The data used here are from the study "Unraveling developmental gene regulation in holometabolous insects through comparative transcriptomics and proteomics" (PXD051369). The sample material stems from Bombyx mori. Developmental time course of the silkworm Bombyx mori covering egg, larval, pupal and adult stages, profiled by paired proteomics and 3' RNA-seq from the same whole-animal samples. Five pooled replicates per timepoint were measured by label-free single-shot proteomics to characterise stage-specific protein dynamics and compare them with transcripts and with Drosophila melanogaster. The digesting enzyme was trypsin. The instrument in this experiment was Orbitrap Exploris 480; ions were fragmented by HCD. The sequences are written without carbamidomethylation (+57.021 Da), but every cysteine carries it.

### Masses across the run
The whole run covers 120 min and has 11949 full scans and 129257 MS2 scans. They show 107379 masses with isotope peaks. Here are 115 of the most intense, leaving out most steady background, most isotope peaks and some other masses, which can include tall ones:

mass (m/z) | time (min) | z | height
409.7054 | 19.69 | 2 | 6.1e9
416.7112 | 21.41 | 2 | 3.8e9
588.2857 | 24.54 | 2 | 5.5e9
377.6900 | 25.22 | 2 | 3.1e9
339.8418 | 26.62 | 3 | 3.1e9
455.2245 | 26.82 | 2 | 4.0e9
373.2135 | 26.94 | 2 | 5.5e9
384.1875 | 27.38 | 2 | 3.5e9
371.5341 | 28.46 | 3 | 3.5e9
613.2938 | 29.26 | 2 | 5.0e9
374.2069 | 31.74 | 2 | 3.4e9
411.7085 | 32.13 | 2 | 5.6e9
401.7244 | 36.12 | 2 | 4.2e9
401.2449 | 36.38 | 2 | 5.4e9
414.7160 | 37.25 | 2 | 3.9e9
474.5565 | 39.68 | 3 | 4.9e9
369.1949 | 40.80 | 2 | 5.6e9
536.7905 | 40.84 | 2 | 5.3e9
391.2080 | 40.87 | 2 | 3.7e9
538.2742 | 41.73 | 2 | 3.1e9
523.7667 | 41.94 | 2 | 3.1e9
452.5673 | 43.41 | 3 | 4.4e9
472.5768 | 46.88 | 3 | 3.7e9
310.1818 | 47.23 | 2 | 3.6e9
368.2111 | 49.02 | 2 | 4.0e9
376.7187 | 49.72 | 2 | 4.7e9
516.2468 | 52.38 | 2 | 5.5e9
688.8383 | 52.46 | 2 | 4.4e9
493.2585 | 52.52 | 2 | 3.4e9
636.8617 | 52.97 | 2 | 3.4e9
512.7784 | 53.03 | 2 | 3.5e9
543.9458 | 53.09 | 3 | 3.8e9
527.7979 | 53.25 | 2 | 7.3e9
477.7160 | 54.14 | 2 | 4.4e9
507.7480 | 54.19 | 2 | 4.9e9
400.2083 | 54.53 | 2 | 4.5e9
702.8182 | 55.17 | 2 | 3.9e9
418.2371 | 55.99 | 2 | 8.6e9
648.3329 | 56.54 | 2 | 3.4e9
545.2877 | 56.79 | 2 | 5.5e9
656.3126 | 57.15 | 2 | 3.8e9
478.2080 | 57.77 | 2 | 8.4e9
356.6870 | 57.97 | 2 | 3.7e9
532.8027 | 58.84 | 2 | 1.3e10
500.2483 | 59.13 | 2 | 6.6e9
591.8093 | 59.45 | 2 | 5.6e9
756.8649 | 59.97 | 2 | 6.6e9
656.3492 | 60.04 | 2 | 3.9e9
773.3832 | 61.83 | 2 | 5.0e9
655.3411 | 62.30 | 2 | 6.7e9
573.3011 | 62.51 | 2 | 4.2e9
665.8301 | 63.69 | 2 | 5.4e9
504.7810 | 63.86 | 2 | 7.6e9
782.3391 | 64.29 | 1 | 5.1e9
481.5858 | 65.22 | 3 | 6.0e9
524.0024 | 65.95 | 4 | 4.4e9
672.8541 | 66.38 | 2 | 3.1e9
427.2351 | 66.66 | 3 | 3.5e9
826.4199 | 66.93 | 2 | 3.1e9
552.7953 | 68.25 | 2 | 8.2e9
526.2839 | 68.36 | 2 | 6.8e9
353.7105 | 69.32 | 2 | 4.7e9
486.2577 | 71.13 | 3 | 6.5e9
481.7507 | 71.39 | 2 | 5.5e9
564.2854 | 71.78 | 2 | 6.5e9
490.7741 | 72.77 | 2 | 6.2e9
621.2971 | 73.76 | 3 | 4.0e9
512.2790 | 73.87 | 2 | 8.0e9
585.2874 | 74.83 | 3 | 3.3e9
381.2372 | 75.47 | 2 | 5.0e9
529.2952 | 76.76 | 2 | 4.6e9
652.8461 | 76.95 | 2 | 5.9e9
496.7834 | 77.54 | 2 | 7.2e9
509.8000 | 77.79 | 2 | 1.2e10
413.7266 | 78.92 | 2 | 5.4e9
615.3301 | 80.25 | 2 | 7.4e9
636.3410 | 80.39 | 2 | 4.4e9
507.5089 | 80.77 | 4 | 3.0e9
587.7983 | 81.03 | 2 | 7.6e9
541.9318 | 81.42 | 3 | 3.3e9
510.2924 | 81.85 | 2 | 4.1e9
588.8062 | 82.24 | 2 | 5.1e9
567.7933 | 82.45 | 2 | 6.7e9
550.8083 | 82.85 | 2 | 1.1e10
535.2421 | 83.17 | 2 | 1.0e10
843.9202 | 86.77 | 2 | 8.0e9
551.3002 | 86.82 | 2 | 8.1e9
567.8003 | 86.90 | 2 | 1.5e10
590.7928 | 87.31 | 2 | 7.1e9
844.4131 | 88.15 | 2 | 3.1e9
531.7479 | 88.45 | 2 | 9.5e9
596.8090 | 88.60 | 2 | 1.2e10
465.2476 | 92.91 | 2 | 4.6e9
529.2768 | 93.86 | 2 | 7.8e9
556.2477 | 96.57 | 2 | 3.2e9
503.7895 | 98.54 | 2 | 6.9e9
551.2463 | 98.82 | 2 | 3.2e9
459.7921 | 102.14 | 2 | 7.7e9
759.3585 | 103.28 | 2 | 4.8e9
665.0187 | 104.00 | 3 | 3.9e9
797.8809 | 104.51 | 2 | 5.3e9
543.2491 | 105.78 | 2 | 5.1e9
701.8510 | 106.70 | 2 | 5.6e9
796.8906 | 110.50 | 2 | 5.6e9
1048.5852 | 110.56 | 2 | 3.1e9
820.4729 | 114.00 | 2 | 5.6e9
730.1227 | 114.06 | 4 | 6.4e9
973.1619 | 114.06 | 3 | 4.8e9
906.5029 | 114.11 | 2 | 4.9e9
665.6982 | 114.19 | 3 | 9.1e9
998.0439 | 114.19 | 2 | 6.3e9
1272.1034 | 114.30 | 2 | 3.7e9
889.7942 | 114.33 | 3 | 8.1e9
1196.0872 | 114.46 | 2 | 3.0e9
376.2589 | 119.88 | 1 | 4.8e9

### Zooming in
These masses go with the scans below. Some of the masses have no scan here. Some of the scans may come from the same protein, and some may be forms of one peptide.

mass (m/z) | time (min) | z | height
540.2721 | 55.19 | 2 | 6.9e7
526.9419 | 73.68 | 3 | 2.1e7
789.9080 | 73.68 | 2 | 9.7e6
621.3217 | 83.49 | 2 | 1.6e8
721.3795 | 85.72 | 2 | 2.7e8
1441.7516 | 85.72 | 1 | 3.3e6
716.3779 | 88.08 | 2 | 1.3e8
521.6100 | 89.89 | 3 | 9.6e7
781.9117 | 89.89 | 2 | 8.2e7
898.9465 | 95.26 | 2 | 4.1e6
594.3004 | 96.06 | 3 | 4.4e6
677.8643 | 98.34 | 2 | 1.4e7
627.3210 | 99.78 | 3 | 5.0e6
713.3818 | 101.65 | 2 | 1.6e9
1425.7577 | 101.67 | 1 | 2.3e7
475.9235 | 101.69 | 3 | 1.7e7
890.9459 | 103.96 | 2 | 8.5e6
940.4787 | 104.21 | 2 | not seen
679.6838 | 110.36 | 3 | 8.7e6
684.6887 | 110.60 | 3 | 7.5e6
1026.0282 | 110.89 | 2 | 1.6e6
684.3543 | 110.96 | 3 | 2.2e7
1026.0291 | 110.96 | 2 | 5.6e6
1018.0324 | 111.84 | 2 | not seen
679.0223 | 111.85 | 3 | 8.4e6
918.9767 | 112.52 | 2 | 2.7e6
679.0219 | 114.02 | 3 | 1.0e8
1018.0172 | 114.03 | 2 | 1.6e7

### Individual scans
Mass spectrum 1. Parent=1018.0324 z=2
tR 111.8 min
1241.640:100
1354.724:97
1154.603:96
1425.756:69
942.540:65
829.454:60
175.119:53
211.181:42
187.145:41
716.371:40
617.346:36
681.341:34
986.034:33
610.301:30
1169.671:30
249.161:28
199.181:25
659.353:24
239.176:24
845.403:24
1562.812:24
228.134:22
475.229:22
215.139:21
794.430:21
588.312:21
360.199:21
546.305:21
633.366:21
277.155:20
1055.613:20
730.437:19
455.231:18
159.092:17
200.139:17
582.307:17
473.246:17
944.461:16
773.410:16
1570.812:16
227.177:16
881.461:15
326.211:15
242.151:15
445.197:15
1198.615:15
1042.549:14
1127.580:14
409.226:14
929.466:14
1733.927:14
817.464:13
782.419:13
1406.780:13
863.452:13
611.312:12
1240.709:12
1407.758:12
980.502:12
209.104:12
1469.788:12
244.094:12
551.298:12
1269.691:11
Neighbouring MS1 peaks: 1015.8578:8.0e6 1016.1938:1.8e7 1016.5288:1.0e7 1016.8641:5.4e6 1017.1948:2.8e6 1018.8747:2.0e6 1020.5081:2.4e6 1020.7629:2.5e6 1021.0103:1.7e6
Potential peptides: {"(+26)-IVSM(ox)HALSPIVYMNYVR": "90%"}
Source protein: Egg-specific protein (693022, Q17219)
Explained peaks:
ion	m/z
y10	1241.640
y11	1354.724
y9	1154.603
y12	1425.756
y1	175.119
a2	211.181
b6-CH4SO	617.346
b6	681.341
parent-CH4SO^2+	986.034
b5	610.301
b2	239.176
y6	845.403
y13	1562.812
b7	794.430
b10^2+	546.305
b4-H2O	455.231
a5	582.307
b4	473.246
y7	944.461
y13-NH3^2+	773.410
b8	881.461
b3	326.211
b8-CH4SO	817.464
b8-H2O	863.452
y12-H2O	1407.758
internal HA	209.104
y4	551.298

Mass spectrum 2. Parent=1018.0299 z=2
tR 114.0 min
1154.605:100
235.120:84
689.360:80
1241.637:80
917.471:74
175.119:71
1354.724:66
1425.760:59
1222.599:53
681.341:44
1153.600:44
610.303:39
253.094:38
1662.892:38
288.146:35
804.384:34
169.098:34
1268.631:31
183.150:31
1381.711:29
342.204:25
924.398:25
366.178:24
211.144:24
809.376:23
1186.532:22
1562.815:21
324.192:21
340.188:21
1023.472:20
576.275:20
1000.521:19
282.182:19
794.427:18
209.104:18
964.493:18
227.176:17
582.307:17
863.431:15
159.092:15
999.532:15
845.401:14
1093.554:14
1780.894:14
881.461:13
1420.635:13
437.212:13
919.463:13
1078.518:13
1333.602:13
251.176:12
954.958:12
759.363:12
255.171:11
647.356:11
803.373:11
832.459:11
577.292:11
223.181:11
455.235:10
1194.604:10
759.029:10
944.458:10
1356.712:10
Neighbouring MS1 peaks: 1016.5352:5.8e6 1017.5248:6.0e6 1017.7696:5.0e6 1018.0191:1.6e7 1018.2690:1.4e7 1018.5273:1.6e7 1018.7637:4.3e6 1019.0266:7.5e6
Same precursor as scan 1, but 2 min later. A modification may sit on another residue here, which would move the fragments between the two sites. The peaks in common include scan 1's b8, y1, y6, y9, y10, y11, y12 and y13.
Potential peptides: {"(ac)-IVSMHALSPIVYMNYVR": "85%", "something unlisted": "15%"}
Source protein: Egg-specific protein (693022, Q17219)
Explained peaks:
ion	m/z
y9	1154.605
y10	1241.637
y1	175.119
y11	1354.724
y12	1425.760
b6	681.341
b5	610.303
b3	342.204
y13	1562.815
b3-H2O	324.192
b7	794.427
a2	227.176
a5	582.307
y6	845.401
y15	1780.894
b8	881.461
b2	255.171
b4-H2O	455.235

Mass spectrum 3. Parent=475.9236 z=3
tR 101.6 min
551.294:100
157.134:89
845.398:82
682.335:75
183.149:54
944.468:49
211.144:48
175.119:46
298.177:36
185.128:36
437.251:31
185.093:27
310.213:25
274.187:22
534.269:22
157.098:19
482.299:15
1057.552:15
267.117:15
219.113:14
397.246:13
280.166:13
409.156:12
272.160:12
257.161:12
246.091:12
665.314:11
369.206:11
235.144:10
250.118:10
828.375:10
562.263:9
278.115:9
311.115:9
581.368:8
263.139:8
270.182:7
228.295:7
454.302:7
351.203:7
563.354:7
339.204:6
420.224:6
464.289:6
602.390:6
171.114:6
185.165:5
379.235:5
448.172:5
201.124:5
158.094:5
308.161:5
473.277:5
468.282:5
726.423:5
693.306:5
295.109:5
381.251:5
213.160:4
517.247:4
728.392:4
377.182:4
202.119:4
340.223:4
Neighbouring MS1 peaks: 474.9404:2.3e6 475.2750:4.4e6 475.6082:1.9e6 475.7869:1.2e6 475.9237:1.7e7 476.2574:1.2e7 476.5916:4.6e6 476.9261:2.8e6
Compared with scan 2, the neutral mass is about 609.30 Da lighter. Recurring here: scan 2's y1 and y6. Moved by the same mass: that scan's b7 to 185.128 (b2 here), b8 to 272.160 (b3 here).
Potential peptides: {"ALSPIVYMNYVR": "99%"}
Source protein: Egg-specific protein (693022, Q17219)
Explained peaks:
ion	m/z
y4	551.294
a2	157.134
y6	845.398
y5	682.335
internal PI-CO	183.149
y7	944.468
internal PI	211.144
y1	175.119
internal LSP	298.177
b2	185.128
y3	437.251
internal SP	185.093
internal PIV	310.213
y2	274.187
y4-NH3	534.269
internal SP-CO	157.098
b5	482.299
y8	1057.552
internal YM-CO	267.117
internal SPIV	397.246
internal LSP-H2O	280.166
internal YMN	409.156
b3	272.160
y2-NH3	257.161
internal MN	246.091
y5-NH3	665.314
internal VY-CO	235.144
internal NY-CO	250.118
y6-NH3	828.375
internal NY	278.115
b6	581.368
internal VY	263.139
a5	454.302
b4-H2O	351.203
b6-H2O	563.354
y3-NH3	420.224
b5-H2O	464.289
internal IV-CO	185.165
internal LS	201.124
y1-NH3	158.094
internal PIVY	473.277
b7-H2O	726.423
internal YM	295.109
internal IV	213.160
internal NYV	377.182

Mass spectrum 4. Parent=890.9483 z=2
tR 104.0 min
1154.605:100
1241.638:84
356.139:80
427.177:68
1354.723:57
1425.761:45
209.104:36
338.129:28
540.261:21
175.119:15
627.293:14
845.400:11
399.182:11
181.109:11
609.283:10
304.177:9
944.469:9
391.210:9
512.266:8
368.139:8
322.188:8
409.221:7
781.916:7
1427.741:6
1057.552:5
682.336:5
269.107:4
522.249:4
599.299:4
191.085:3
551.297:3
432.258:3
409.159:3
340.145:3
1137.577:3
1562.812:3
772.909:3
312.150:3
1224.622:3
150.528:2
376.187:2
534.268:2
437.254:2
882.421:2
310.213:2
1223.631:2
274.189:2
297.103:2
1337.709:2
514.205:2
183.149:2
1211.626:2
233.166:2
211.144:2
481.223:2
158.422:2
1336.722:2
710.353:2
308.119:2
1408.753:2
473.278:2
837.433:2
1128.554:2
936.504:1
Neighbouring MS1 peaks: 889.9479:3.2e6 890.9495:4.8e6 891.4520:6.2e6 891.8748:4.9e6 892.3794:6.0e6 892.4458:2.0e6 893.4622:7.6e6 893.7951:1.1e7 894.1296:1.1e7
Compared with scan 3, this peptide measures about 355.13 Da heavier. Shared peaks include that scan's y1, y2, y3, y4, y5, y6, y7 and y8. Moved by the same mass: scan 3's b2 to 540.261 (b5 here), b3 to 627.293 (b6 here), b5 to 837.433 (b8 here), b6 to 936.504 (b9 here).
Potential peptides: {"SMHALSPIVYMNYVR": "99%"}
Source protein: Egg-specific protein (693022, Q17219)
Explained peaks:
ion	m/z
y9	1154.605
y10	1241.638
b3	356.139
b4	427.177
y11	1354.723
y12	1425.761
internal HA	209.104
b3-H2O	338.129
b5	540.261
y1	175.119
b6	627.293
y6	845.400
a4	399.182
internal HA-CO	181.109
b6-H2O	609.283
y7	944.469
a5	512.266
internal HAL	322.188
internal HALS	409.221
y13^2+	781.916
y8	1057.552
y5	682.336
internal MH	269.107
b5-H2O	522.249
a6	599.299
a2	191.085
y4	551.297
internal MHA	340.145
y9-NH3	1137.577
y13	1562.812
y13-H2O^2+	772.909
y10-NH3	1224.622
y4-NH3	534.268
y3	437.254
internal PIV	310.213
y10-H2O	1223.631
y2	274.189
internal PI-CO	183.149
internal PI	211.144
y11-H2O	1336.722
internal PIVY	473.278
b8	837.433
b9	936.504

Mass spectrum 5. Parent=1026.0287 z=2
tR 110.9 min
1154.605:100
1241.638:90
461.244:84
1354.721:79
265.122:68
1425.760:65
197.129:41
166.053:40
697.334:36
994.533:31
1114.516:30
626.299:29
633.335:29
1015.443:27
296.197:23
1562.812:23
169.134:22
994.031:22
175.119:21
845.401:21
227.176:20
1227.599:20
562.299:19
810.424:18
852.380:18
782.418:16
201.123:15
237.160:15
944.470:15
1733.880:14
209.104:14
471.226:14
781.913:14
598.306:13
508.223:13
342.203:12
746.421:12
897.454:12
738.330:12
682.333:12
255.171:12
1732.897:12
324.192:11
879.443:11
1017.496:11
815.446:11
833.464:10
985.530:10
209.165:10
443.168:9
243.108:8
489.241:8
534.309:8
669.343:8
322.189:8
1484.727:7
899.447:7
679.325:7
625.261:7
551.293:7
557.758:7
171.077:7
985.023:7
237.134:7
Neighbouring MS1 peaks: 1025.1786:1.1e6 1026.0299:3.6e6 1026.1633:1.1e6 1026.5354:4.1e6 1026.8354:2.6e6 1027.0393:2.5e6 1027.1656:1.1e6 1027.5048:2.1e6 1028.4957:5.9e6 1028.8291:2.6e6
Relative to scan 2, the neutral mass is about 16.00 Da heavier. The peaks in common include scan 2's b3, y1, y6, y9, y10, y11, y12 and y13. Shifted by that mass: scan 2's b5 to 626.299, b6 to 697.334, b7 to 810.424, b8 to 897.454.
Potential peptides: {"(ac)-IVSM(ox)HALSPIVYMNYVR": "85%", "something unlisted": "15%"}
Source protein: Egg-specific protein (693022, Q17219)
Explained peaks:
ion	m/z
y9	1154.605
y10	1241.638
a4	461.244
y11	1354.721
y12	1425.760
b6	697.334
parent-CH4SO^2+ iso1	994.533
b5	626.299
b6-CH4SO	633.335
y13	1562.812
parent-CH4SO^2+	994.031
y1	175.119
y6	845.401
a2	227.176
b5-CH4SO	562.299
b7	810.424
y13^2+ iso1	782.418
internal LS	201.123
b2-H2O	237.160
y7	944.470
internal HA	209.104
b4-H2O	471.226
y13^2+	781.913
a5	598.306
internal VYMN	508.223
b3	342.203
b7-CH4SO	746.421
b8	897.454
y5	682.333
b2	255.171
y15-CH4SO	1732.897
b3-H2O	324.192
b8-H2O	879.443
b4	489.241
a6	669.343
internal HAL	322.189
b6-H2O	679.325
y4	551.293

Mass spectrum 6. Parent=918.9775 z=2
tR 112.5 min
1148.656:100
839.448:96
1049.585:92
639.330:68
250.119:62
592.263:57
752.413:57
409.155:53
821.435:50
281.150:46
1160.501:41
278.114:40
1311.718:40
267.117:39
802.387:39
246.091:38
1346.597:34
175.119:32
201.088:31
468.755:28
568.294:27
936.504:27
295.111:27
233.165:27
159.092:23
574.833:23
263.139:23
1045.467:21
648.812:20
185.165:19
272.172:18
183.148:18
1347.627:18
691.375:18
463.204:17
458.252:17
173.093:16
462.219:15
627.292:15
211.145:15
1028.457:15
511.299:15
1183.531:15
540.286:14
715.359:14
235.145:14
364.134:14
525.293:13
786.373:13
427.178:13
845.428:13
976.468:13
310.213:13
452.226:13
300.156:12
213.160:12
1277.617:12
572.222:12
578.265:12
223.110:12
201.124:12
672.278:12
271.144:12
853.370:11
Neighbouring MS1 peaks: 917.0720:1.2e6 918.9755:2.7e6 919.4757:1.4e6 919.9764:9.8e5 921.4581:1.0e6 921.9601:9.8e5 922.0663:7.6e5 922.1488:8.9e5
Potential peptides: {"IVSMHALSPIVYMNYV": "99%"}
Source protein: Egg-specific protein (693022, Q17219)
Explained peaks:
ion	m/z
b11	1148.656
b8	839.448
b10	1049.585
b6	639.330
internal NY-CO	250.119
b7	752.413
internal YMN	409.155
b8-H2O	821.435
y2	281.150
internal NY	278.114
b12	1311.718
internal YM-CO	267.117
internal MN	246.091
b9^2+	468.755
b5	568.294
b9	936.504
internal YM	295.111
b11^2+	574.833
y2-H2O	263.139
a2	185.165
internal PI-CO	183.148
internal PI	211.145
b10^2+	525.293
internal SMHA	427.178
internal PIV	310.213
b2	213.160
internal YMNY	572.222
internal LS	201.124
y5-NH3	672.278

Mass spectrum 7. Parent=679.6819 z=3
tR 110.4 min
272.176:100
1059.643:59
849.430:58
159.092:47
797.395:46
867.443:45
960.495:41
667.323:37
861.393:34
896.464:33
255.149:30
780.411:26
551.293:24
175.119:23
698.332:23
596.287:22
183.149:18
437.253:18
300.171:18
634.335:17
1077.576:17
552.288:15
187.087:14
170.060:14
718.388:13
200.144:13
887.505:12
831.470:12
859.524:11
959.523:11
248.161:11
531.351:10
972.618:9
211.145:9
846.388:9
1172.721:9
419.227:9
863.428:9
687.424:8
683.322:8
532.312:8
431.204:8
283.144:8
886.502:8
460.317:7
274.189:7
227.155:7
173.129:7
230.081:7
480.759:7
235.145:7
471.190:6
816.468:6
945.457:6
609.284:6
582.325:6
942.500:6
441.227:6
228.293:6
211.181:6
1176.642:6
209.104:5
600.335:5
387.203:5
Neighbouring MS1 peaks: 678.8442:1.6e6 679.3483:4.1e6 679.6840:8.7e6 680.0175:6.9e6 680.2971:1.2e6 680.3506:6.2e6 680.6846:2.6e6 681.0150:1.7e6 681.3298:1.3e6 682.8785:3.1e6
Compared with scan 4, this peptide measures about 256.14 Da heavier. Recurring here: scan 4's y1, y2, y3 and y4.
Potential peptides: {"(fo)-IVSMHALSPIVYM(ox)NYVR": "80%", "IVS(fo)MHALSPIVYM(ox)NYVR": "5%", "something unlisted": "15%"}
The doubt is over which residue is modified.
Source protein: Egg-specific protein (693022, Q17219)
Explained peaks for the first candidate:
ion	m/z
b8-H2O	849.430
y6-CH4SO	797.395
b8	867.443
b6	667.323
y6	861.393
y7-CH4SO	896.464
b7	780.411
y4	551.293
y1	175.119
y5	698.332
b5	596.287
y3	437.253
y5-CH4SO	634.335
b10	1077.576
y6^2+	431.204
y2	274.189
b11	1176.642

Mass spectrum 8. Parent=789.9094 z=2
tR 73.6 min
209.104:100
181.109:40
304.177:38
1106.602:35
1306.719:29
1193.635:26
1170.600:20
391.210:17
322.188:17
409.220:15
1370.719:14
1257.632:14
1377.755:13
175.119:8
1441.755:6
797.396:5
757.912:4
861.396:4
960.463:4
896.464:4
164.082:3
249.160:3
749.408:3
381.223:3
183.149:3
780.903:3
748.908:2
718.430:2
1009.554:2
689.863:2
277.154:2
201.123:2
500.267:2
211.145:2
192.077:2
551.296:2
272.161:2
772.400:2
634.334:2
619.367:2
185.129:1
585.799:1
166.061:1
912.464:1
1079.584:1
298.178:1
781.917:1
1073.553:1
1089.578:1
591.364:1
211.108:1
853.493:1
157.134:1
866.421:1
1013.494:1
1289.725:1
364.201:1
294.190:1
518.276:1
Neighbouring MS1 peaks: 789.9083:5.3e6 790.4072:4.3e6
Potential peptides: {"HALSPIVYM(ox)NYVR": "99%"}
Source protein: Egg-specific protein (693022, Q17219)
Explained peaks:
ion	m/z
b2	209.104
a2	181.109
b3-H2O	304.177
y9-CH4SO	1106.602
y11-CH4SO	1306.719
y10-CH4SO	1193.635
y9	1170.600
b4-H2O	391.210
b3	322.188
b4	409.220
y11	1370.719
y10	1257.632
y12-CH4SO	1377.755
y1	175.119
y12	1441.755
y6-CH4SO	797.396
parent-CH4SO^2+	757.912
y6	861.396
y7	960.463
y7-CH4SO	896.464
a4	381.223
internal PI-CO	183.149
parent-H2O^2+	780.903
b7	718.430
y8-CH4SO	1009.554
internal LS	201.123
internal PI	211.145
y4	551.296
internal ALS	272.161
y5-CH4SO	634.334
internal AL	185.129
y9^2+	585.799
internal LSP	298.178
y8	1073.553
internal AL-CO	157.134
a3	294.190

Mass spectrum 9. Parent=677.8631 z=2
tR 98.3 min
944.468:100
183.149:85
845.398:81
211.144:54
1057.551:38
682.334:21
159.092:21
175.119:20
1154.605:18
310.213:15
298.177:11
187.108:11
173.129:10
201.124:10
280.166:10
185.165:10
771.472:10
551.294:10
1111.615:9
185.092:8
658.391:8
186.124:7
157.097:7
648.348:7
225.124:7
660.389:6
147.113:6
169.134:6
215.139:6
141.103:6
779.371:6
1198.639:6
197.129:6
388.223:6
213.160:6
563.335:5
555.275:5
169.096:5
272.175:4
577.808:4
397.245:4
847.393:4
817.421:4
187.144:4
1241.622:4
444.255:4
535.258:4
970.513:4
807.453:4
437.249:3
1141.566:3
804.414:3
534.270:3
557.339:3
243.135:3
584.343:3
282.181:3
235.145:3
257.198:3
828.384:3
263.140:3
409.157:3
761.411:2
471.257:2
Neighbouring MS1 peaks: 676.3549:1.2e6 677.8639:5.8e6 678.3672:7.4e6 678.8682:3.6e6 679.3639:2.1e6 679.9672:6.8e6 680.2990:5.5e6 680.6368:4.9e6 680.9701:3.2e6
Relative to scan 3, the neutral mass is about 71.04 Da lighter. Recurring here: that scan's y1, y3, y4, y5, y6, y7 and y8. Shifted by that mass: that scan's b3 to 201.124 (b2 here).
Potential peptides: {"LSPIVYMNYVR": "99%"}
Source protein: Egg-specific protein (693022, Q17219)
Explained peaks:
ion	m/z
y7	944.468
internal PI-CO	183.149
y6	845.398
internal PI	211.144
y8	1057.551
y5	682.334
y1	175.119
y9	1154.605
internal PIV	310.213
b3	298.177
a2	173.129
b2	201.124
b3-H2O	280.166
internal IV-CO	185.165
y4	551.294
internal SP	185.092
internal SP-CO	157.097
internal IV	213.160
y9^2+	577.808
internal SPIV	397.245
y3	437.249
y4-NH3	534.270
internal VY-CO	235.145
internal VY	263.140
internal YMN	409.157

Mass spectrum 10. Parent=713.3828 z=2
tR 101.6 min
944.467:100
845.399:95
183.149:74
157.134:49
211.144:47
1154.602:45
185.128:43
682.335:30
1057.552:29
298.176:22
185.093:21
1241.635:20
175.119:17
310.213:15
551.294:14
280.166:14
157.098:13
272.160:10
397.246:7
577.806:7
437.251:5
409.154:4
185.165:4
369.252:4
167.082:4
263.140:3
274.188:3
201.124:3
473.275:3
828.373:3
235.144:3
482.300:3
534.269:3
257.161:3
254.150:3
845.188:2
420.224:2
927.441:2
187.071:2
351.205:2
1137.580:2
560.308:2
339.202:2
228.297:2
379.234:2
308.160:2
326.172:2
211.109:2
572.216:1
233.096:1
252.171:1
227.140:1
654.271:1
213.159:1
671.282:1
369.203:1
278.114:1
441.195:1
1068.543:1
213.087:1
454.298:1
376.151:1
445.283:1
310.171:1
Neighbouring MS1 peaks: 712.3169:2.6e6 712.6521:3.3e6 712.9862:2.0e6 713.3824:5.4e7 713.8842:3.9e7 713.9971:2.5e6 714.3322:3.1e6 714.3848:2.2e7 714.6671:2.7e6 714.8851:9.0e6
Same neutral mass as scan 3, at another charge and at about the same time. Shared peaks include scan 3's y1, y2, y3, y4, y5, y6, y7 and y8.
Potential peptides: {"ALSPIVYMNYVR": "99%"}
Source protein: Egg-specific protein (693022, Q17219)
Explained peaks:
ion	m/z
y7	944.467
y6	845.399
internal PI-CO	183.149
a2	157.134
internal PI	211.144
y9	1154.602
b2	185.128
y5	682.335
y8	1057.552
internal LSP	298.176
internal SP	185.093
y10	1241.635
y1	175.119
internal PIV	310.213
y4	551.294
internal LSP-H2O	280.166
internal SP-CO	157.098
b3	272.160
internal SPIV	397.246
y9^2+	577.806
y3	437.251
internal YMN	409.154
internal IV-CO	185.165
internal SP-H2O	167.082
internal VY	263.140
y2	274.188
internal LS	201.124
internal PIVY	473.275
y6-NH3	828.373
internal VY-CO	235.144
b5	482.300
y4-NH3	534.269
y2-NH3	257.161
b3-H2O	254.150
y3-NH3	420.224
y7-NH3	927.441
b4-H2O	351.205
y9-NH3	1137.580
internal YMNY	572.216
internal IV	213.159
internal NY	278.114

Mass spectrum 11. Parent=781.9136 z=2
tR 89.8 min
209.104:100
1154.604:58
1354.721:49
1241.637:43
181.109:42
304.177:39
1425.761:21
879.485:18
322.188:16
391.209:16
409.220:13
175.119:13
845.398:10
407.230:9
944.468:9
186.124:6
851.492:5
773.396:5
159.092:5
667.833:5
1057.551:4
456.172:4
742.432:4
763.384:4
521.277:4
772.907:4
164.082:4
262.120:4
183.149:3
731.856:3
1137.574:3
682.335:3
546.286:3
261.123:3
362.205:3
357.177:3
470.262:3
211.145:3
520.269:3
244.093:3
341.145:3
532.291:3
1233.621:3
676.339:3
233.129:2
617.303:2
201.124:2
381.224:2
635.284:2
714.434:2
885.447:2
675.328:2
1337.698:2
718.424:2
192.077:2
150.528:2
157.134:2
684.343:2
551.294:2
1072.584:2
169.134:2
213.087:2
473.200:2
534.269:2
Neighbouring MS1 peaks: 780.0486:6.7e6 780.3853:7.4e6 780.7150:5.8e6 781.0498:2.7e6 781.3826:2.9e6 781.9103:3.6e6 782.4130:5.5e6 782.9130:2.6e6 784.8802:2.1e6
Compared with scan 8, the neutral mass is about 15.99 Da lighter. Shared peaks include scan 8's b2, b3, b4, b7, y1 and y4. Moved by the same mass: scan 8's y6 to 845.398, y7 to 944.468, y8 to 1057.551, y9 to 1154.604, y10 to 1241.637.
Potential peptides: {"HALSPIVYMNYVR": "99%"}
Source protein: Egg-specific protein (693022, Q17219)
Explained peaks:
ion	m/z
b2	209.104
y9	1154.604
y11	1354.721
y10	1241.637
a2	181.109
b3-H2O	304.177
y12	1425.761
b3	322.188
b4-H2O	391.209
b4	409.220
y1	175.119
y6	845.398
y7	944.468
parent-NH3^2+	773.396
y8	1057.551
parent-H2O^2+	772.907
internal PI-CO	183.149
y9-NH3	1137.574
y5	682.335
internal PI	211.145
internal LS	201.124
a4	381.224
y11-NH3	1337.698
b7	718.424
y4	551.294
y4-NH3	534.269

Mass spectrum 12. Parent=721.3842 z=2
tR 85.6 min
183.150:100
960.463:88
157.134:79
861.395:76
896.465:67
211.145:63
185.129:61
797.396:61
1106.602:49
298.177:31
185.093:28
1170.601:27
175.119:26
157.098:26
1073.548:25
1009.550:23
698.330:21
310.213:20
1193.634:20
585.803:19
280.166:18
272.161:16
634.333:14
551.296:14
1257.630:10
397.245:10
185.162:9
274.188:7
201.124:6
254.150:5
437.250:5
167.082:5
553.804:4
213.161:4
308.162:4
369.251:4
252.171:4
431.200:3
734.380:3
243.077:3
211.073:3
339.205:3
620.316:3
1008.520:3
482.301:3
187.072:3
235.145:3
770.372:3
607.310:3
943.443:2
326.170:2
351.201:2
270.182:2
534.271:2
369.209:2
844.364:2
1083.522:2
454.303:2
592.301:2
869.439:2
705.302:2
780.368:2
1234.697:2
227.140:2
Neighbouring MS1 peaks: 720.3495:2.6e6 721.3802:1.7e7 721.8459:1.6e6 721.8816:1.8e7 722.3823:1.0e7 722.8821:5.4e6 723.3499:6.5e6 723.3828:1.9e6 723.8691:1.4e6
Against scan 10, this peptide measures about 16.00 Da heavier. Shared peaks include scan 10's b2, b3, b5, y1, y2, y3 and y4. Shifted by that mass: that scan's y5 to 698.330, y6 to 861.395, y7 to 960.463, y8 to 1073.548, y9 to 1170.601.
Potential peptides: {"ALSPIVYM(ox)NYVR": "90%"}
Source protein: Egg-specific protein (693022, Q17219)
Explained peaks:
ion	m/z
internal PI-CO	183.150
y7	960.463
a2	157.134
y6	861.395
y7-CH4SO	896.465
internal PI	211.145
b2	185.129
y6-CH4SO	797.396
y9-CH4SO	1106.602
internal LSP	298.177
internal SP	185.093
y9	1170.601
y1	175.119
internal SP-CO	157.098
y8	1073.548
y8-CH4SO	1009.550
y5	698.330
internal PIV	310.213
y10-CH4SO	1193.634
y9^2+	585.803
internal LSP-H2O	280.166
b3	272.161
y5-CH4SO	634.333
y4	551.296
y10	1257.630
internal SPIV	397.245
y2	274.188
internal LS	201.124
b3-H2O	254.150
y3	437.250
internal SP-H2O	167.082
y9-CH4SO^2+	553.804
internal IV	213.161
y6^2+	431.200
y10-H2O^2+	620.316
b5	482.301
y7-NH3	943.443
b4-H2O	351.201
y4-NH3	534.271
y6-NH3	844.364
a5	454.303

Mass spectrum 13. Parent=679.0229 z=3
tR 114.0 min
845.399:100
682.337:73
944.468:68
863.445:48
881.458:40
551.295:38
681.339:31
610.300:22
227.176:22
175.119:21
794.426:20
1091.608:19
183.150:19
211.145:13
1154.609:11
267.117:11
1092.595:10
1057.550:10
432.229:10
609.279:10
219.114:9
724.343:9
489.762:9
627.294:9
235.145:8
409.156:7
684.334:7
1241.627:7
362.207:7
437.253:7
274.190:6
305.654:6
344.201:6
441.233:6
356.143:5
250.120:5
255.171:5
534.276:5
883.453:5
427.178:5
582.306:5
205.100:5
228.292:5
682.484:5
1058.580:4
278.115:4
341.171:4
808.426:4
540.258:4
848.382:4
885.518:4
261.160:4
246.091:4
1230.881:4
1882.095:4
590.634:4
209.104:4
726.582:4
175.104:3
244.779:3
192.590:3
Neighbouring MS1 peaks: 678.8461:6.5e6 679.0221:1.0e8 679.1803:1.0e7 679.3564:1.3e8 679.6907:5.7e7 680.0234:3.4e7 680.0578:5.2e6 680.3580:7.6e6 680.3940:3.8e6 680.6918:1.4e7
Same neutral mass as scan 2, in a different charge state and at about the same time. Shared peaks include that scan's b5, b6, b7, b8, y1, y6, y9 and y10.
Potential peptides: {"(ac)-IVSMHALSPIVYMNYVR": "85%", "something unlisted": "15%"}
Source protein: Egg-specific protein (693022, Q17219)
Explained peaks:
ion	m/z
y6	845.399
y5	682.337
y7	944.468
b8-H2O	863.445
b8	881.458
y4	551.295
b6	681.339
b5	610.300
a2	227.176
y1	175.119
b7	794.426
b10	1091.608
internal PI-CO	183.150
internal PI	211.145
y9	1154.609
y8	1057.550
b8-H2O^2+	432.229
b9^2+	489.762
internal YMN	409.156
y10	1241.627
y3	437.253
y2	274.190
b5^2+	305.654
b8^2+	441.233
internal SMH	356.143
internal NY-CO	250.120
b2	255.171
y4-NH3	534.276
internal SMHA	427.178
a5	582.306
internal NY	278.115
b6^2+	341.171
internal MN	246.091
internal HA	209.104

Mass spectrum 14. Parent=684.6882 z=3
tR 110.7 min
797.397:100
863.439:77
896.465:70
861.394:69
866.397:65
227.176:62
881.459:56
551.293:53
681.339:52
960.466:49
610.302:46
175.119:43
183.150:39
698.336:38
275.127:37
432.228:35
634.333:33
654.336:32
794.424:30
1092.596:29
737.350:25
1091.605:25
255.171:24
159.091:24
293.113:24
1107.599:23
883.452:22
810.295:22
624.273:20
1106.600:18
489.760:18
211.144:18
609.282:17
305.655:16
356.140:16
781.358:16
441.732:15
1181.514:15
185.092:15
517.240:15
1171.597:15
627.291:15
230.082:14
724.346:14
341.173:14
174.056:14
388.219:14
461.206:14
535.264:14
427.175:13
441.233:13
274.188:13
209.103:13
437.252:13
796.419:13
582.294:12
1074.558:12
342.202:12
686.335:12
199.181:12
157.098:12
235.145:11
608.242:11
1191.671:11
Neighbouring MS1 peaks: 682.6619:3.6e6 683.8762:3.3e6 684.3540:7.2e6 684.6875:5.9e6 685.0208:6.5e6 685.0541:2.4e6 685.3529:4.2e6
Relative to scan 8, the neutral mass is about 473.24 Da heavier. Recurring here: scan 8's y1, y4, y6 and y7. Moved by the same mass: that scan's b7 to 1191.671 (b11 here).
Potential peptides: {"(carb)-IVSMHALSPIVYM(ox)NYVR": "90%"}
Source protein: Egg-specific protein (693022, Q17219)
Explained peaks:
ion	m/z
y6-CH4SO	797.397
y7-CH4SO	896.465
y6	861.394
y4	551.293
y7	960.466
y1	175.119
y5	698.336
y5-CH4SO	634.333
b10	1092.596
y9-CH4SO iso1	1107.599
y9-CH4SO	1106.600
internal SMH	356.140
b8^2+	441.732
internal SMHA	427.175
y2	274.188
y3	437.252
b1	157.098
b11	1191.671

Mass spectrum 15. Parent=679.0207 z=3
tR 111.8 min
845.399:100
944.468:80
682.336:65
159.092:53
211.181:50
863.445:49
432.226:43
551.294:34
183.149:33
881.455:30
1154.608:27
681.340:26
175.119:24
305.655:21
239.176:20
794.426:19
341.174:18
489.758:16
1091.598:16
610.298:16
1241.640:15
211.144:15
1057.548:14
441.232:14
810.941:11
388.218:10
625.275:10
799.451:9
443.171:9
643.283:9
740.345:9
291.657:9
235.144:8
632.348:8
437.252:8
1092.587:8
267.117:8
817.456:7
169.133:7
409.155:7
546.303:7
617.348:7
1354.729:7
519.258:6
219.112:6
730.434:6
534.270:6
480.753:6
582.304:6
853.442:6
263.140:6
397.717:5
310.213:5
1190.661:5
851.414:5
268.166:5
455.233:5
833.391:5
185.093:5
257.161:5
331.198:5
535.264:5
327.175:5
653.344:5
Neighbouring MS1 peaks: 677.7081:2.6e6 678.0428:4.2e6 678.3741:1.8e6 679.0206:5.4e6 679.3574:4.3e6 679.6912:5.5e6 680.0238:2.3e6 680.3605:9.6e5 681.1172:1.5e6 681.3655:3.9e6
The same neutral mass as scan 1, in a different charge state and at about the same time. The peaks in common include scan 1's b10^2+, y1, y4, y6, y7, y9, y10 and y11.
Potential peptides: {"(+26)-IVSM(ox)HALSPIVYMNYVR": "65%", "something unlisted": "35%"}
Source protein: Egg-specific protein (693022, Q17219), if the peptide is right
Explained peaks:
ion	m/z
y6	845.399
y7	944.468
y5	682.336
a2	211.181
b8-H2O	863.445
b8-H2O^2+	432.226
y4	551.294
internal PI-CO	183.149
b8	881.455
y9	1154.608
b6	681.340
y1	175.119
b5^2+	305.655
b2	239.176
b7	794.426
b6^2+	341.174
b9^2+	489.758
b10	1091.598
b5	610.298
y10	1241.640
internal PI	211.144
y8	1057.548
b8^2+	441.232
internal SM(ox)HA	443.171
internal VY-CO	235.144
y3	437.252
b8-CH4SO	817.456
internal YMN	409.155
b10^2+	546.303
y11	1354.729
y4-NH3	534.270
b9-H2O^2+	480.753
a5	582.304
internal VY	263.140
b7^2+	397.717
internal PIV	310.213
b11	1190.661
b4-H2O	455.233
internal SP	185.093
y2-NH3	257.161
a6	653.344

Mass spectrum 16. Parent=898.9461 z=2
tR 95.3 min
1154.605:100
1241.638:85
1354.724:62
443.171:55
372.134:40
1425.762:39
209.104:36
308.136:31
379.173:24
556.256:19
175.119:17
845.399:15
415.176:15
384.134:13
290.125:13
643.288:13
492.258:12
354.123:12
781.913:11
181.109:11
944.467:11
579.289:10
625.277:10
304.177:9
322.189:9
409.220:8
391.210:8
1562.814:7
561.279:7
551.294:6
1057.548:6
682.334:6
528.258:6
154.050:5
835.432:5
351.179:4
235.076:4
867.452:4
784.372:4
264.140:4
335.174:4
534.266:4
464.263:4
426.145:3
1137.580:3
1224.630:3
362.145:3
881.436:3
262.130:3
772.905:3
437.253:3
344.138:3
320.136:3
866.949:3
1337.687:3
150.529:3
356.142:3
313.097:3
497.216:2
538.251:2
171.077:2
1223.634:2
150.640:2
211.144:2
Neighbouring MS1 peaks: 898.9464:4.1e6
Relative to scan 4, this peptide measures about 16.00 Da heavier. The peaks in common include scan 4's y7, y8, y9, y10, y11, y12, y13 and y13^2+. Moved by the same mass: that scan's b3 to 372.134, b4 to 443.171, b5 to 556.256, b6 to 643.288.
Potential peptides: {"SM(ox)HALSPIVYMNYVR": "99%"}
Source protein: Egg-specific protein (693022, Q17219)
Explained peaks:
ion	m/z
y9	1154.605
y10	1241.638
y11	1354.724
b4	443.171
b3	372.134
y12	1425.762
internal HA	209.104
b3-CH4SO	308.136
b4-CH4SO	379.173
b5	556.256
y1	175.119
y6	845.399
a4	415.176
b6	643.288
b5-CH4SO	492.258
b3-H2O	354.123
y13^2+	781.913
internal HA-CO	181.109
y7	944.467
b6-CH4SO	579.289
b6-H2O	625.277
internal HAL	322.189
internal HALS	409.220
y13	1562.814
y4	551.294
y8	1057.548
y5	682.334
a5	528.258
b2	235.076
parent-CH4SO^2+ iso1	867.452
y4-NH3	534.266
y9-NH3	1137.580
y10-H2O iso1	1224.630
y13-H2O^2+	772.905
y3	437.253
a3	344.138
parent-CH4SO^2+	866.949
y11-NH3	1337.687
internal M(ox)HA	356.142
b2-CH4SO	171.077
y10-H2O	1223.634
internal PI	211.144

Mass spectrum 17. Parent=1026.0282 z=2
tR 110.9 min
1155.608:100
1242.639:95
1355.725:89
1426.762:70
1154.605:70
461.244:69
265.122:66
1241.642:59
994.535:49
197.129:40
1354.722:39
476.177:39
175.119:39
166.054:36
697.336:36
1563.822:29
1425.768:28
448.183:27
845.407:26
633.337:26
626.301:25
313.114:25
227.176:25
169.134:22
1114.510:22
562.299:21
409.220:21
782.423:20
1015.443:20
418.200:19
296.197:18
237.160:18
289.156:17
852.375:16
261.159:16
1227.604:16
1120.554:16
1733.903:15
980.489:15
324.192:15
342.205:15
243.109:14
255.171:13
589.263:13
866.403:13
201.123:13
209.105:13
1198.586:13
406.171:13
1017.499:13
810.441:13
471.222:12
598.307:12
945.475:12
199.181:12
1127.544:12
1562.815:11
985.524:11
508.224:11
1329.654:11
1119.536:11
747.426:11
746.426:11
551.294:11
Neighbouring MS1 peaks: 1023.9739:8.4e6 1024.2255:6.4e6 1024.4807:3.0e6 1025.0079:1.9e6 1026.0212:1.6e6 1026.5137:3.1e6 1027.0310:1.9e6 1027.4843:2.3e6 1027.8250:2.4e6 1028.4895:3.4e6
Same precursor as scan 5 and at about the same time. Recurring here: that scan's y1, y4, y6, y9, y10, y11, y12 and y13.
Potential peptides: {"(ac)-IVSM(ox)HALSPIVYMNYVR": "85%", "something unlisted": "15%"}
Source protein: Egg-specific protein (693022, Q17219)
Explained peaks:
ion	m/z
y9 iso1	1155.608
y9	1154.605
y10	1241.642
y11	1354.722
y1	175.119
b6	697.336
y12	1425.768
y6	845.407
b6-CH4SO	633.337
b5	626.301
a2	227.176
b5-CH4SO	562.299
internal HALS	409.220
b2-H2O	237.160
b3-H2O	324.192
b3	342.205
b2	255.171
b4-H2O	471.222
a5	598.307
y13	1562.815
internal VYMN	508.224
b7-CH4SO	746.426
y4	551.294

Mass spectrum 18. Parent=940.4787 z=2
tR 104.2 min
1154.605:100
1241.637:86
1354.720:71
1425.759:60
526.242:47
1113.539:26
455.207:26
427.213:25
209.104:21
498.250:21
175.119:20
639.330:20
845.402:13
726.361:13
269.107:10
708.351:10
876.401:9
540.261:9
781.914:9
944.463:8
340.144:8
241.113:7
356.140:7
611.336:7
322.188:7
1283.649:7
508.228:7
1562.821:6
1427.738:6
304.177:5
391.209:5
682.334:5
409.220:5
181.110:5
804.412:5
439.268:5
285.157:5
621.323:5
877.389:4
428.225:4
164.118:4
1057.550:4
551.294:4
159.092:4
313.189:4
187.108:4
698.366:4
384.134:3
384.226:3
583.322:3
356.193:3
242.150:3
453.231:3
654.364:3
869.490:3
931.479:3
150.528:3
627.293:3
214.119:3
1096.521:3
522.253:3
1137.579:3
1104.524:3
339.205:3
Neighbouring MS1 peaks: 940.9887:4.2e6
Relative to scan 4, the neutral mass is about 99.06 Da heavier. The peaks in common include that scan's y7, y8, y9, y10, y11, y12, y13 and y13^2+. Shifted by that mass: that scan's b3 to 455.207 (b4 here), b4 to 526.242 (b5 here), b5 to 639.330 (b6 here), b6 to 726.361 (b7 here).
Potential peptides: {"VSMHALSPIVYMNYVR": "99%"}
Source protein: Egg-specific protein (693022, Q17219)
Explained peaks:
ion	m/z
y9	1154.605
y10	1241.637
y11	1354.720
y12	1425.759
b5	526.242
b4	455.207
a4	427.213
internal HA	209.104
a5	498.250
y1	175.119
b6	639.330
y6	845.402
b7	726.361
internal MH	269.107
b7-H2O	708.351
y13^2+	781.914
y7	944.463
internal MHA	340.144
internal MH-CO	241.113
internal SMH	356.140
a6	611.336
internal HAL	322.188
b5-H2O	508.228
y13	1562.821
y5	682.334
internal HALS	409.220
internal HA-CO	181.110
y10^2+	621.323
y8	1057.550
y4	551.294
b2	187.108
a7	698.366
internal MHAL	453.231
parent-H2O^2+	931.479
y9-NH3	1137.579

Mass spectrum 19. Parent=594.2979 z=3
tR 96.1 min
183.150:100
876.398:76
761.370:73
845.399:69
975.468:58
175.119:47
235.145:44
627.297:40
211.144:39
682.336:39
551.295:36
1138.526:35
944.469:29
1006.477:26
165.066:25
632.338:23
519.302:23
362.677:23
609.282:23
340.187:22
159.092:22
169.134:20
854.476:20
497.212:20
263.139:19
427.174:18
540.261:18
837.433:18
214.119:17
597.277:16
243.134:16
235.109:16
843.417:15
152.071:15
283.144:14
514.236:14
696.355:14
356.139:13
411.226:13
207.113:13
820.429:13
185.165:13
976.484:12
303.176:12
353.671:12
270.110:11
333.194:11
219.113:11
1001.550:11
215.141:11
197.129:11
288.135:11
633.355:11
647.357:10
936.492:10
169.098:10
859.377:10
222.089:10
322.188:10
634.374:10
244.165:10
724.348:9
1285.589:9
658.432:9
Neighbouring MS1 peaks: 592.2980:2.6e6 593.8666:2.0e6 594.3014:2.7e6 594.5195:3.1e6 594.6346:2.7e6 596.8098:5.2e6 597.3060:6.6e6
The same neutral mass as scan 4, in a different charge state, but 8 min earlier. Shared peaks include scan 4's b6, b8, b9, y1, y4, y5, y6 and y7.
Potential peptides: {"SMHALSPIVYMNYVR": "99%"}
Source protein: Egg-specific protein (693022, Q17219)
Explained peaks:
ion	m/z
y6	845.399
y1	175.119
b6	627.297
y5	682.336
y4	551.295
y7	944.469
b7^2+	362.677
b6-H2O	609.282
b4	427.174
b5	540.261
b8	837.433
a7	696.355
b3	356.139
b7-H2O^2+	353.671
b9	936.492
internal HAL	322.188
b7	724.348

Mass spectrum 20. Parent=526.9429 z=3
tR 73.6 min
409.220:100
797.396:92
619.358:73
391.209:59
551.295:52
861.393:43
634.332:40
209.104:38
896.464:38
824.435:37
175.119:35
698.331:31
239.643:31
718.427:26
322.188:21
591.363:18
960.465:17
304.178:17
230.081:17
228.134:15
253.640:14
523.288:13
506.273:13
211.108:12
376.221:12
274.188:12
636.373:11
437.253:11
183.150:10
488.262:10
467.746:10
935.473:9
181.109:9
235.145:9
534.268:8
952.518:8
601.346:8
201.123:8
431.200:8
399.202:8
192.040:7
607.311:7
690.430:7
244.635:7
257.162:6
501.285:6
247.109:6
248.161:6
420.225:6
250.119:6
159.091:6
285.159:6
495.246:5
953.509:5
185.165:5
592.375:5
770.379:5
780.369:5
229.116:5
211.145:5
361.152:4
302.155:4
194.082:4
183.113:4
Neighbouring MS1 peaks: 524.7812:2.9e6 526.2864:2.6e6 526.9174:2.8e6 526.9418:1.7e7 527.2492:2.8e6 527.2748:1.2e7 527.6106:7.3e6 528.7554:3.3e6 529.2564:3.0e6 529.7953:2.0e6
Same neutral mass as scan 8, in a different charge state and at about the same time. The peaks in common include scan 8's b2, b3, b4, b7, y1, y4, y6 and y7.
Potential peptides: {"HALSPIVYM(ox)NYVR": "99%"}
Source protein: Egg-specific protein (693022, Q17219)
Explained peaks:
ion	m/z
b4	409.220
y6-CH4SO	797.396
b6	619.358
b4-H2O	391.209
y4	551.295
y6	861.393
y5-CH4SO	634.332
b2	209.104
y7-CH4SO	896.464
y1	175.119
y5	698.331
b7	718.427
b3	322.188
a6	591.363
y7	960.465
b3-H2O	304.178
b5^2+	253.640
b5	506.273
internal IVY	376.221
y2	274.188
y3	437.253
internal PI-CO	183.150
b5-H2O	488.262
a2	181.109
y4-NH3	534.268
b6-H2O	601.346
internal LS	201.123
y6^2+	431.200
y6-CH4SO^2+	399.202
a7	690.430
b5-H2O^2+	244.635
y2-NH3	257.162
y3-NH3	420.225
internal PI	211.145
internal LS-H2O	183.113

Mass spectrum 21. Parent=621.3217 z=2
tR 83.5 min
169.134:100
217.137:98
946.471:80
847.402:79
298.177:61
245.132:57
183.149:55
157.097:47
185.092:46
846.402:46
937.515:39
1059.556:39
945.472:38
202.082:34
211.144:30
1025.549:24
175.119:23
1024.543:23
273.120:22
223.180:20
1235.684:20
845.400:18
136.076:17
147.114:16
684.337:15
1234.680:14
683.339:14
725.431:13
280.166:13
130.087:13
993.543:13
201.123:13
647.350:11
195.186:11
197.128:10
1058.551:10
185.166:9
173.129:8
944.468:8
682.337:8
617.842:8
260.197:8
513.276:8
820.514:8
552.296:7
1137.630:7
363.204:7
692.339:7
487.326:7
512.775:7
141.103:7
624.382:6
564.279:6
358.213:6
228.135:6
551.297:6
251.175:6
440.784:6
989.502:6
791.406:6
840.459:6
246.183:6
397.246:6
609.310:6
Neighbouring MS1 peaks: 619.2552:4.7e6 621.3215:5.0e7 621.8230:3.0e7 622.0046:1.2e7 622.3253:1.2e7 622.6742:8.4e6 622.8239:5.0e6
Compared with scan 9, this peptide measures about 113.08 Da lighter. Recurring here: that scan's y1, y4, y5, y6 and y7. Moved by the same mass: that scan's b3 to 185.092 (b2 here).
Potential peptides: {"SPIVYMNYVR": "99%"}
Source protein: Egg-specific protein (693022, Q17219)
Explained peaks:
ion	m/z
b3	298.177
a2	157.097
b2	185.092
y1	175.119
y6	845.400
immonium Y	136.076
b3-H2O	280.166
y7	944.468
y5	682.337
y4	551.297
b4	397.246

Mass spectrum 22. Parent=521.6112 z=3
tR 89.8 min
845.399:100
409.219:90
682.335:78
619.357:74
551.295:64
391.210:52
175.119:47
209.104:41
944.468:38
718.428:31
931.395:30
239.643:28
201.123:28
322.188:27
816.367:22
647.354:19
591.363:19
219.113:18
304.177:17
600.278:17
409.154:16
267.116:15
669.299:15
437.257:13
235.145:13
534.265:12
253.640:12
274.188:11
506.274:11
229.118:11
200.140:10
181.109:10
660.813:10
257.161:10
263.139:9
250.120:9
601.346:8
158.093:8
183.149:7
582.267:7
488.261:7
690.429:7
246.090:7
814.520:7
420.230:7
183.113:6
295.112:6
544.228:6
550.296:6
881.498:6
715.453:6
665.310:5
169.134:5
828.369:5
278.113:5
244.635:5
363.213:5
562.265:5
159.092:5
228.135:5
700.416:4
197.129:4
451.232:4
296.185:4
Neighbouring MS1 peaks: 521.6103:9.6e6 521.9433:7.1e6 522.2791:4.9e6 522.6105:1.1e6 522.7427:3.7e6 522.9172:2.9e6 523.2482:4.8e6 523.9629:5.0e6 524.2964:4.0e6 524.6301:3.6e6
The same neutral mass as scan 11, at another charge and at about the same time. Recurring here: scan 11's b3, b4, b7, y1, y4, y5, y6 and y7.
Potential peptides: {"HALSPIVYMNYVR": "99%"}
Source protein: Egg-specific protein (693022, Q17219)
Explained peaks:
ion	m/z
y6	845.399
b4	409.219
y5	682.335
b6	619.357
y4	551.295
b4-H2O	391.210
y1	175.119
b2	209.104
y7	944.468
b7	718.428
internal LS	201.123
b3	322.188
a6	591.363
b3-H2O	304.177
internal YMN	409.154
internal YM-CO	267.116
internal VY-CO	235.145
y4-NH3	534.265
b5^2+	253.640
y2	274.188
b5	506.274
a2	181.109
y2-NH3	257.161
internal VY	263.139
internal NY-CO	250.120
b6-H2O	601.346
y1-NH3	158.093
b5-H2O	488.261
a7	690.429
internal MN	246.090
internal LS-H2O	183.113
internal YM	295.112
b8	881.498
y5-NH3	665.310
y6-NH3	828.369
internal NY	278.113
b5-H2O^2+	244.635
b7-H2O	700.416

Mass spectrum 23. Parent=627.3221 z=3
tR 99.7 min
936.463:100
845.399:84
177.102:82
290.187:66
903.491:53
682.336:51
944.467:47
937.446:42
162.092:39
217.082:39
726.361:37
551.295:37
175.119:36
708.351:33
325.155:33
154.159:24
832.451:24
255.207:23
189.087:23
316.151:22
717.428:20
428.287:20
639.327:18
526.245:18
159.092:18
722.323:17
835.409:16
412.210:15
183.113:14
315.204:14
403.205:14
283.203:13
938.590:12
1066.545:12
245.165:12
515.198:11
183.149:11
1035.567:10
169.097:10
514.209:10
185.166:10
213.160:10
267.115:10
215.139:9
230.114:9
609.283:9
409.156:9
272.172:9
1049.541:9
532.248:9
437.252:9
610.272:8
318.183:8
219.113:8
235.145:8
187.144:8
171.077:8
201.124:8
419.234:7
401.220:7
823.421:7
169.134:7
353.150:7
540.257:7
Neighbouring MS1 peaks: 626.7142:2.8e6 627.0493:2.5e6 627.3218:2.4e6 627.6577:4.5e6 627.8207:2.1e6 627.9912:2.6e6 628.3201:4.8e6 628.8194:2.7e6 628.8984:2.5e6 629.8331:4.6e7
Same neutral mass as scan 18, in a different charge state, but 4 min earlier. Recurring here: that scan's b5, b6, b7, y1, y4, y5, y6 and y7.
Potential peptides: {"VSMHALSPIVYMNYVR": "99%"}
Source protein: Egg-specific protein (693022, Q17219)
Explained peaks:
ion	m/z
y6	845.399
y5	682.336
y7	944.467
b7	726.361
y4	551.295
y1	175.119
b7-H2O	708.351
b6	639.327
b5	526.245
b8^2+	412.210
b8-H2O^2+	403.205
b10	1035.567
b2-H2O	169.097
internal YMN	409.156
y3	437.252
b8	823.421

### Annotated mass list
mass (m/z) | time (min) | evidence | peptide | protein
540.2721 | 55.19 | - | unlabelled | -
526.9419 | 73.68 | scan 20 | HALSPIVYM(ox)NYVR | Egg-specific protein (Q17219)
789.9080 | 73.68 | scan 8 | HALSPIVYM(ox)NYVR | Egg-specific protein (Q17219)
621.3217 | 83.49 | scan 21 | SPIVYMNYVR | Egg-specific protein (Q17219)
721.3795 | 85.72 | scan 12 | ALSPIVYM(ox)NYVR | Egg-specific protein (Q17219)
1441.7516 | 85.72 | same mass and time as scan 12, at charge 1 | ALSPIVYM(ox)NYVR | Egg-specific protein (Q17219)
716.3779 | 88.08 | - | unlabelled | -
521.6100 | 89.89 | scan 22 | HALSPIVYMNYVR | Egg-specific protein (Q17219)
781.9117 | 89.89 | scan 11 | HALSPIVYMNYVR | Egg-specific protein (Q17219)
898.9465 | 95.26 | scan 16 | SM(ox)HALSPIVYMNYVR | Egg-specific protein (Q17219)
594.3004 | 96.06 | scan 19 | SMHALSPIVYMNYVR | Egg-specific protein (Q17219)
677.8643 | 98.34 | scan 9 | LSPIVYMNYVR | Egg-specific protein (Q17219)
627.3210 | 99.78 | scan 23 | VSMHALSPIVYMNYVR | Egg-specific protein (Q17219)
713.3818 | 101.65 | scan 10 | ALSPIVYMNYVR | Egg-specific protein (Q17219)
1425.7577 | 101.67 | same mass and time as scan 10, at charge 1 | ALSPIVYMNYVR | Egg-specific protein (Q17219)
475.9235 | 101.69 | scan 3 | ALSPIVYMNYVR | Egg-specific protein (Q17219)
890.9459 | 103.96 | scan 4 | SMHALSPIVYMNYVR | Egg-specific protein (Q17219)
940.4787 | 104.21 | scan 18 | VSMHALSPIVYMNYVR | Egg-specific protein (Q17219)
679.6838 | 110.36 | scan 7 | (fo)-IVSMHALSPIVYM(ox)NYVR (site uncertain) | Egg-specific protein (Q17219)
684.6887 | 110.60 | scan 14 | (carb)-IVSMHALSPIVYM(ox)NYVR | Egg-specific protein (Q17219)
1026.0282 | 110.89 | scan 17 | (ac)-IVSM(ox)HALSPIVYMNYVR | Egg-specific protein (Q17219)
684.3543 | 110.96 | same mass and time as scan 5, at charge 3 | (ac)-IVSM(ox)HALSPIVYMNYVR | Egg-specific protein (Q17219)
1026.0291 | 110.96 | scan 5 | (ac)-IVSM(ox)HALSPIVYMNYVR | Egg-specific protein (Q17219)
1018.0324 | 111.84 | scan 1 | (+26)-IVSM(ox)HALSPIVYMNYVR | Egg-specific protein (Q17219)
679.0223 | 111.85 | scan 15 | (+26)-IVSM(ox)HALSPIVYMNYVR (uncertain) | Egg-specific protein (Q17219), if the peptide is right
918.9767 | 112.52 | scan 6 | IVSMHALSPIVYMNYV | Egg-specific protein (Q17219)
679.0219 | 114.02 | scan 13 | (ac)-IVSMHALSPIVYMNYVR | Egg-specific protein (Q17219)
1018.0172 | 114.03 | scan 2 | (ac)-IVSMHALSPIVYMNYVR | Egg-specific protein (Q17219)

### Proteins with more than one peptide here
- Scans 1, 2, 3, 4, 5, 6, 7, 8, 9, 10, 11, 12, 13, 14, 16, 17, 18, 19, 20, 21, 22 and 23: 8 peptides of Egg-specific protein (693022, Q17219). These scans cover residues 348-364 of its 559 residues. Scan 15 may belong here too.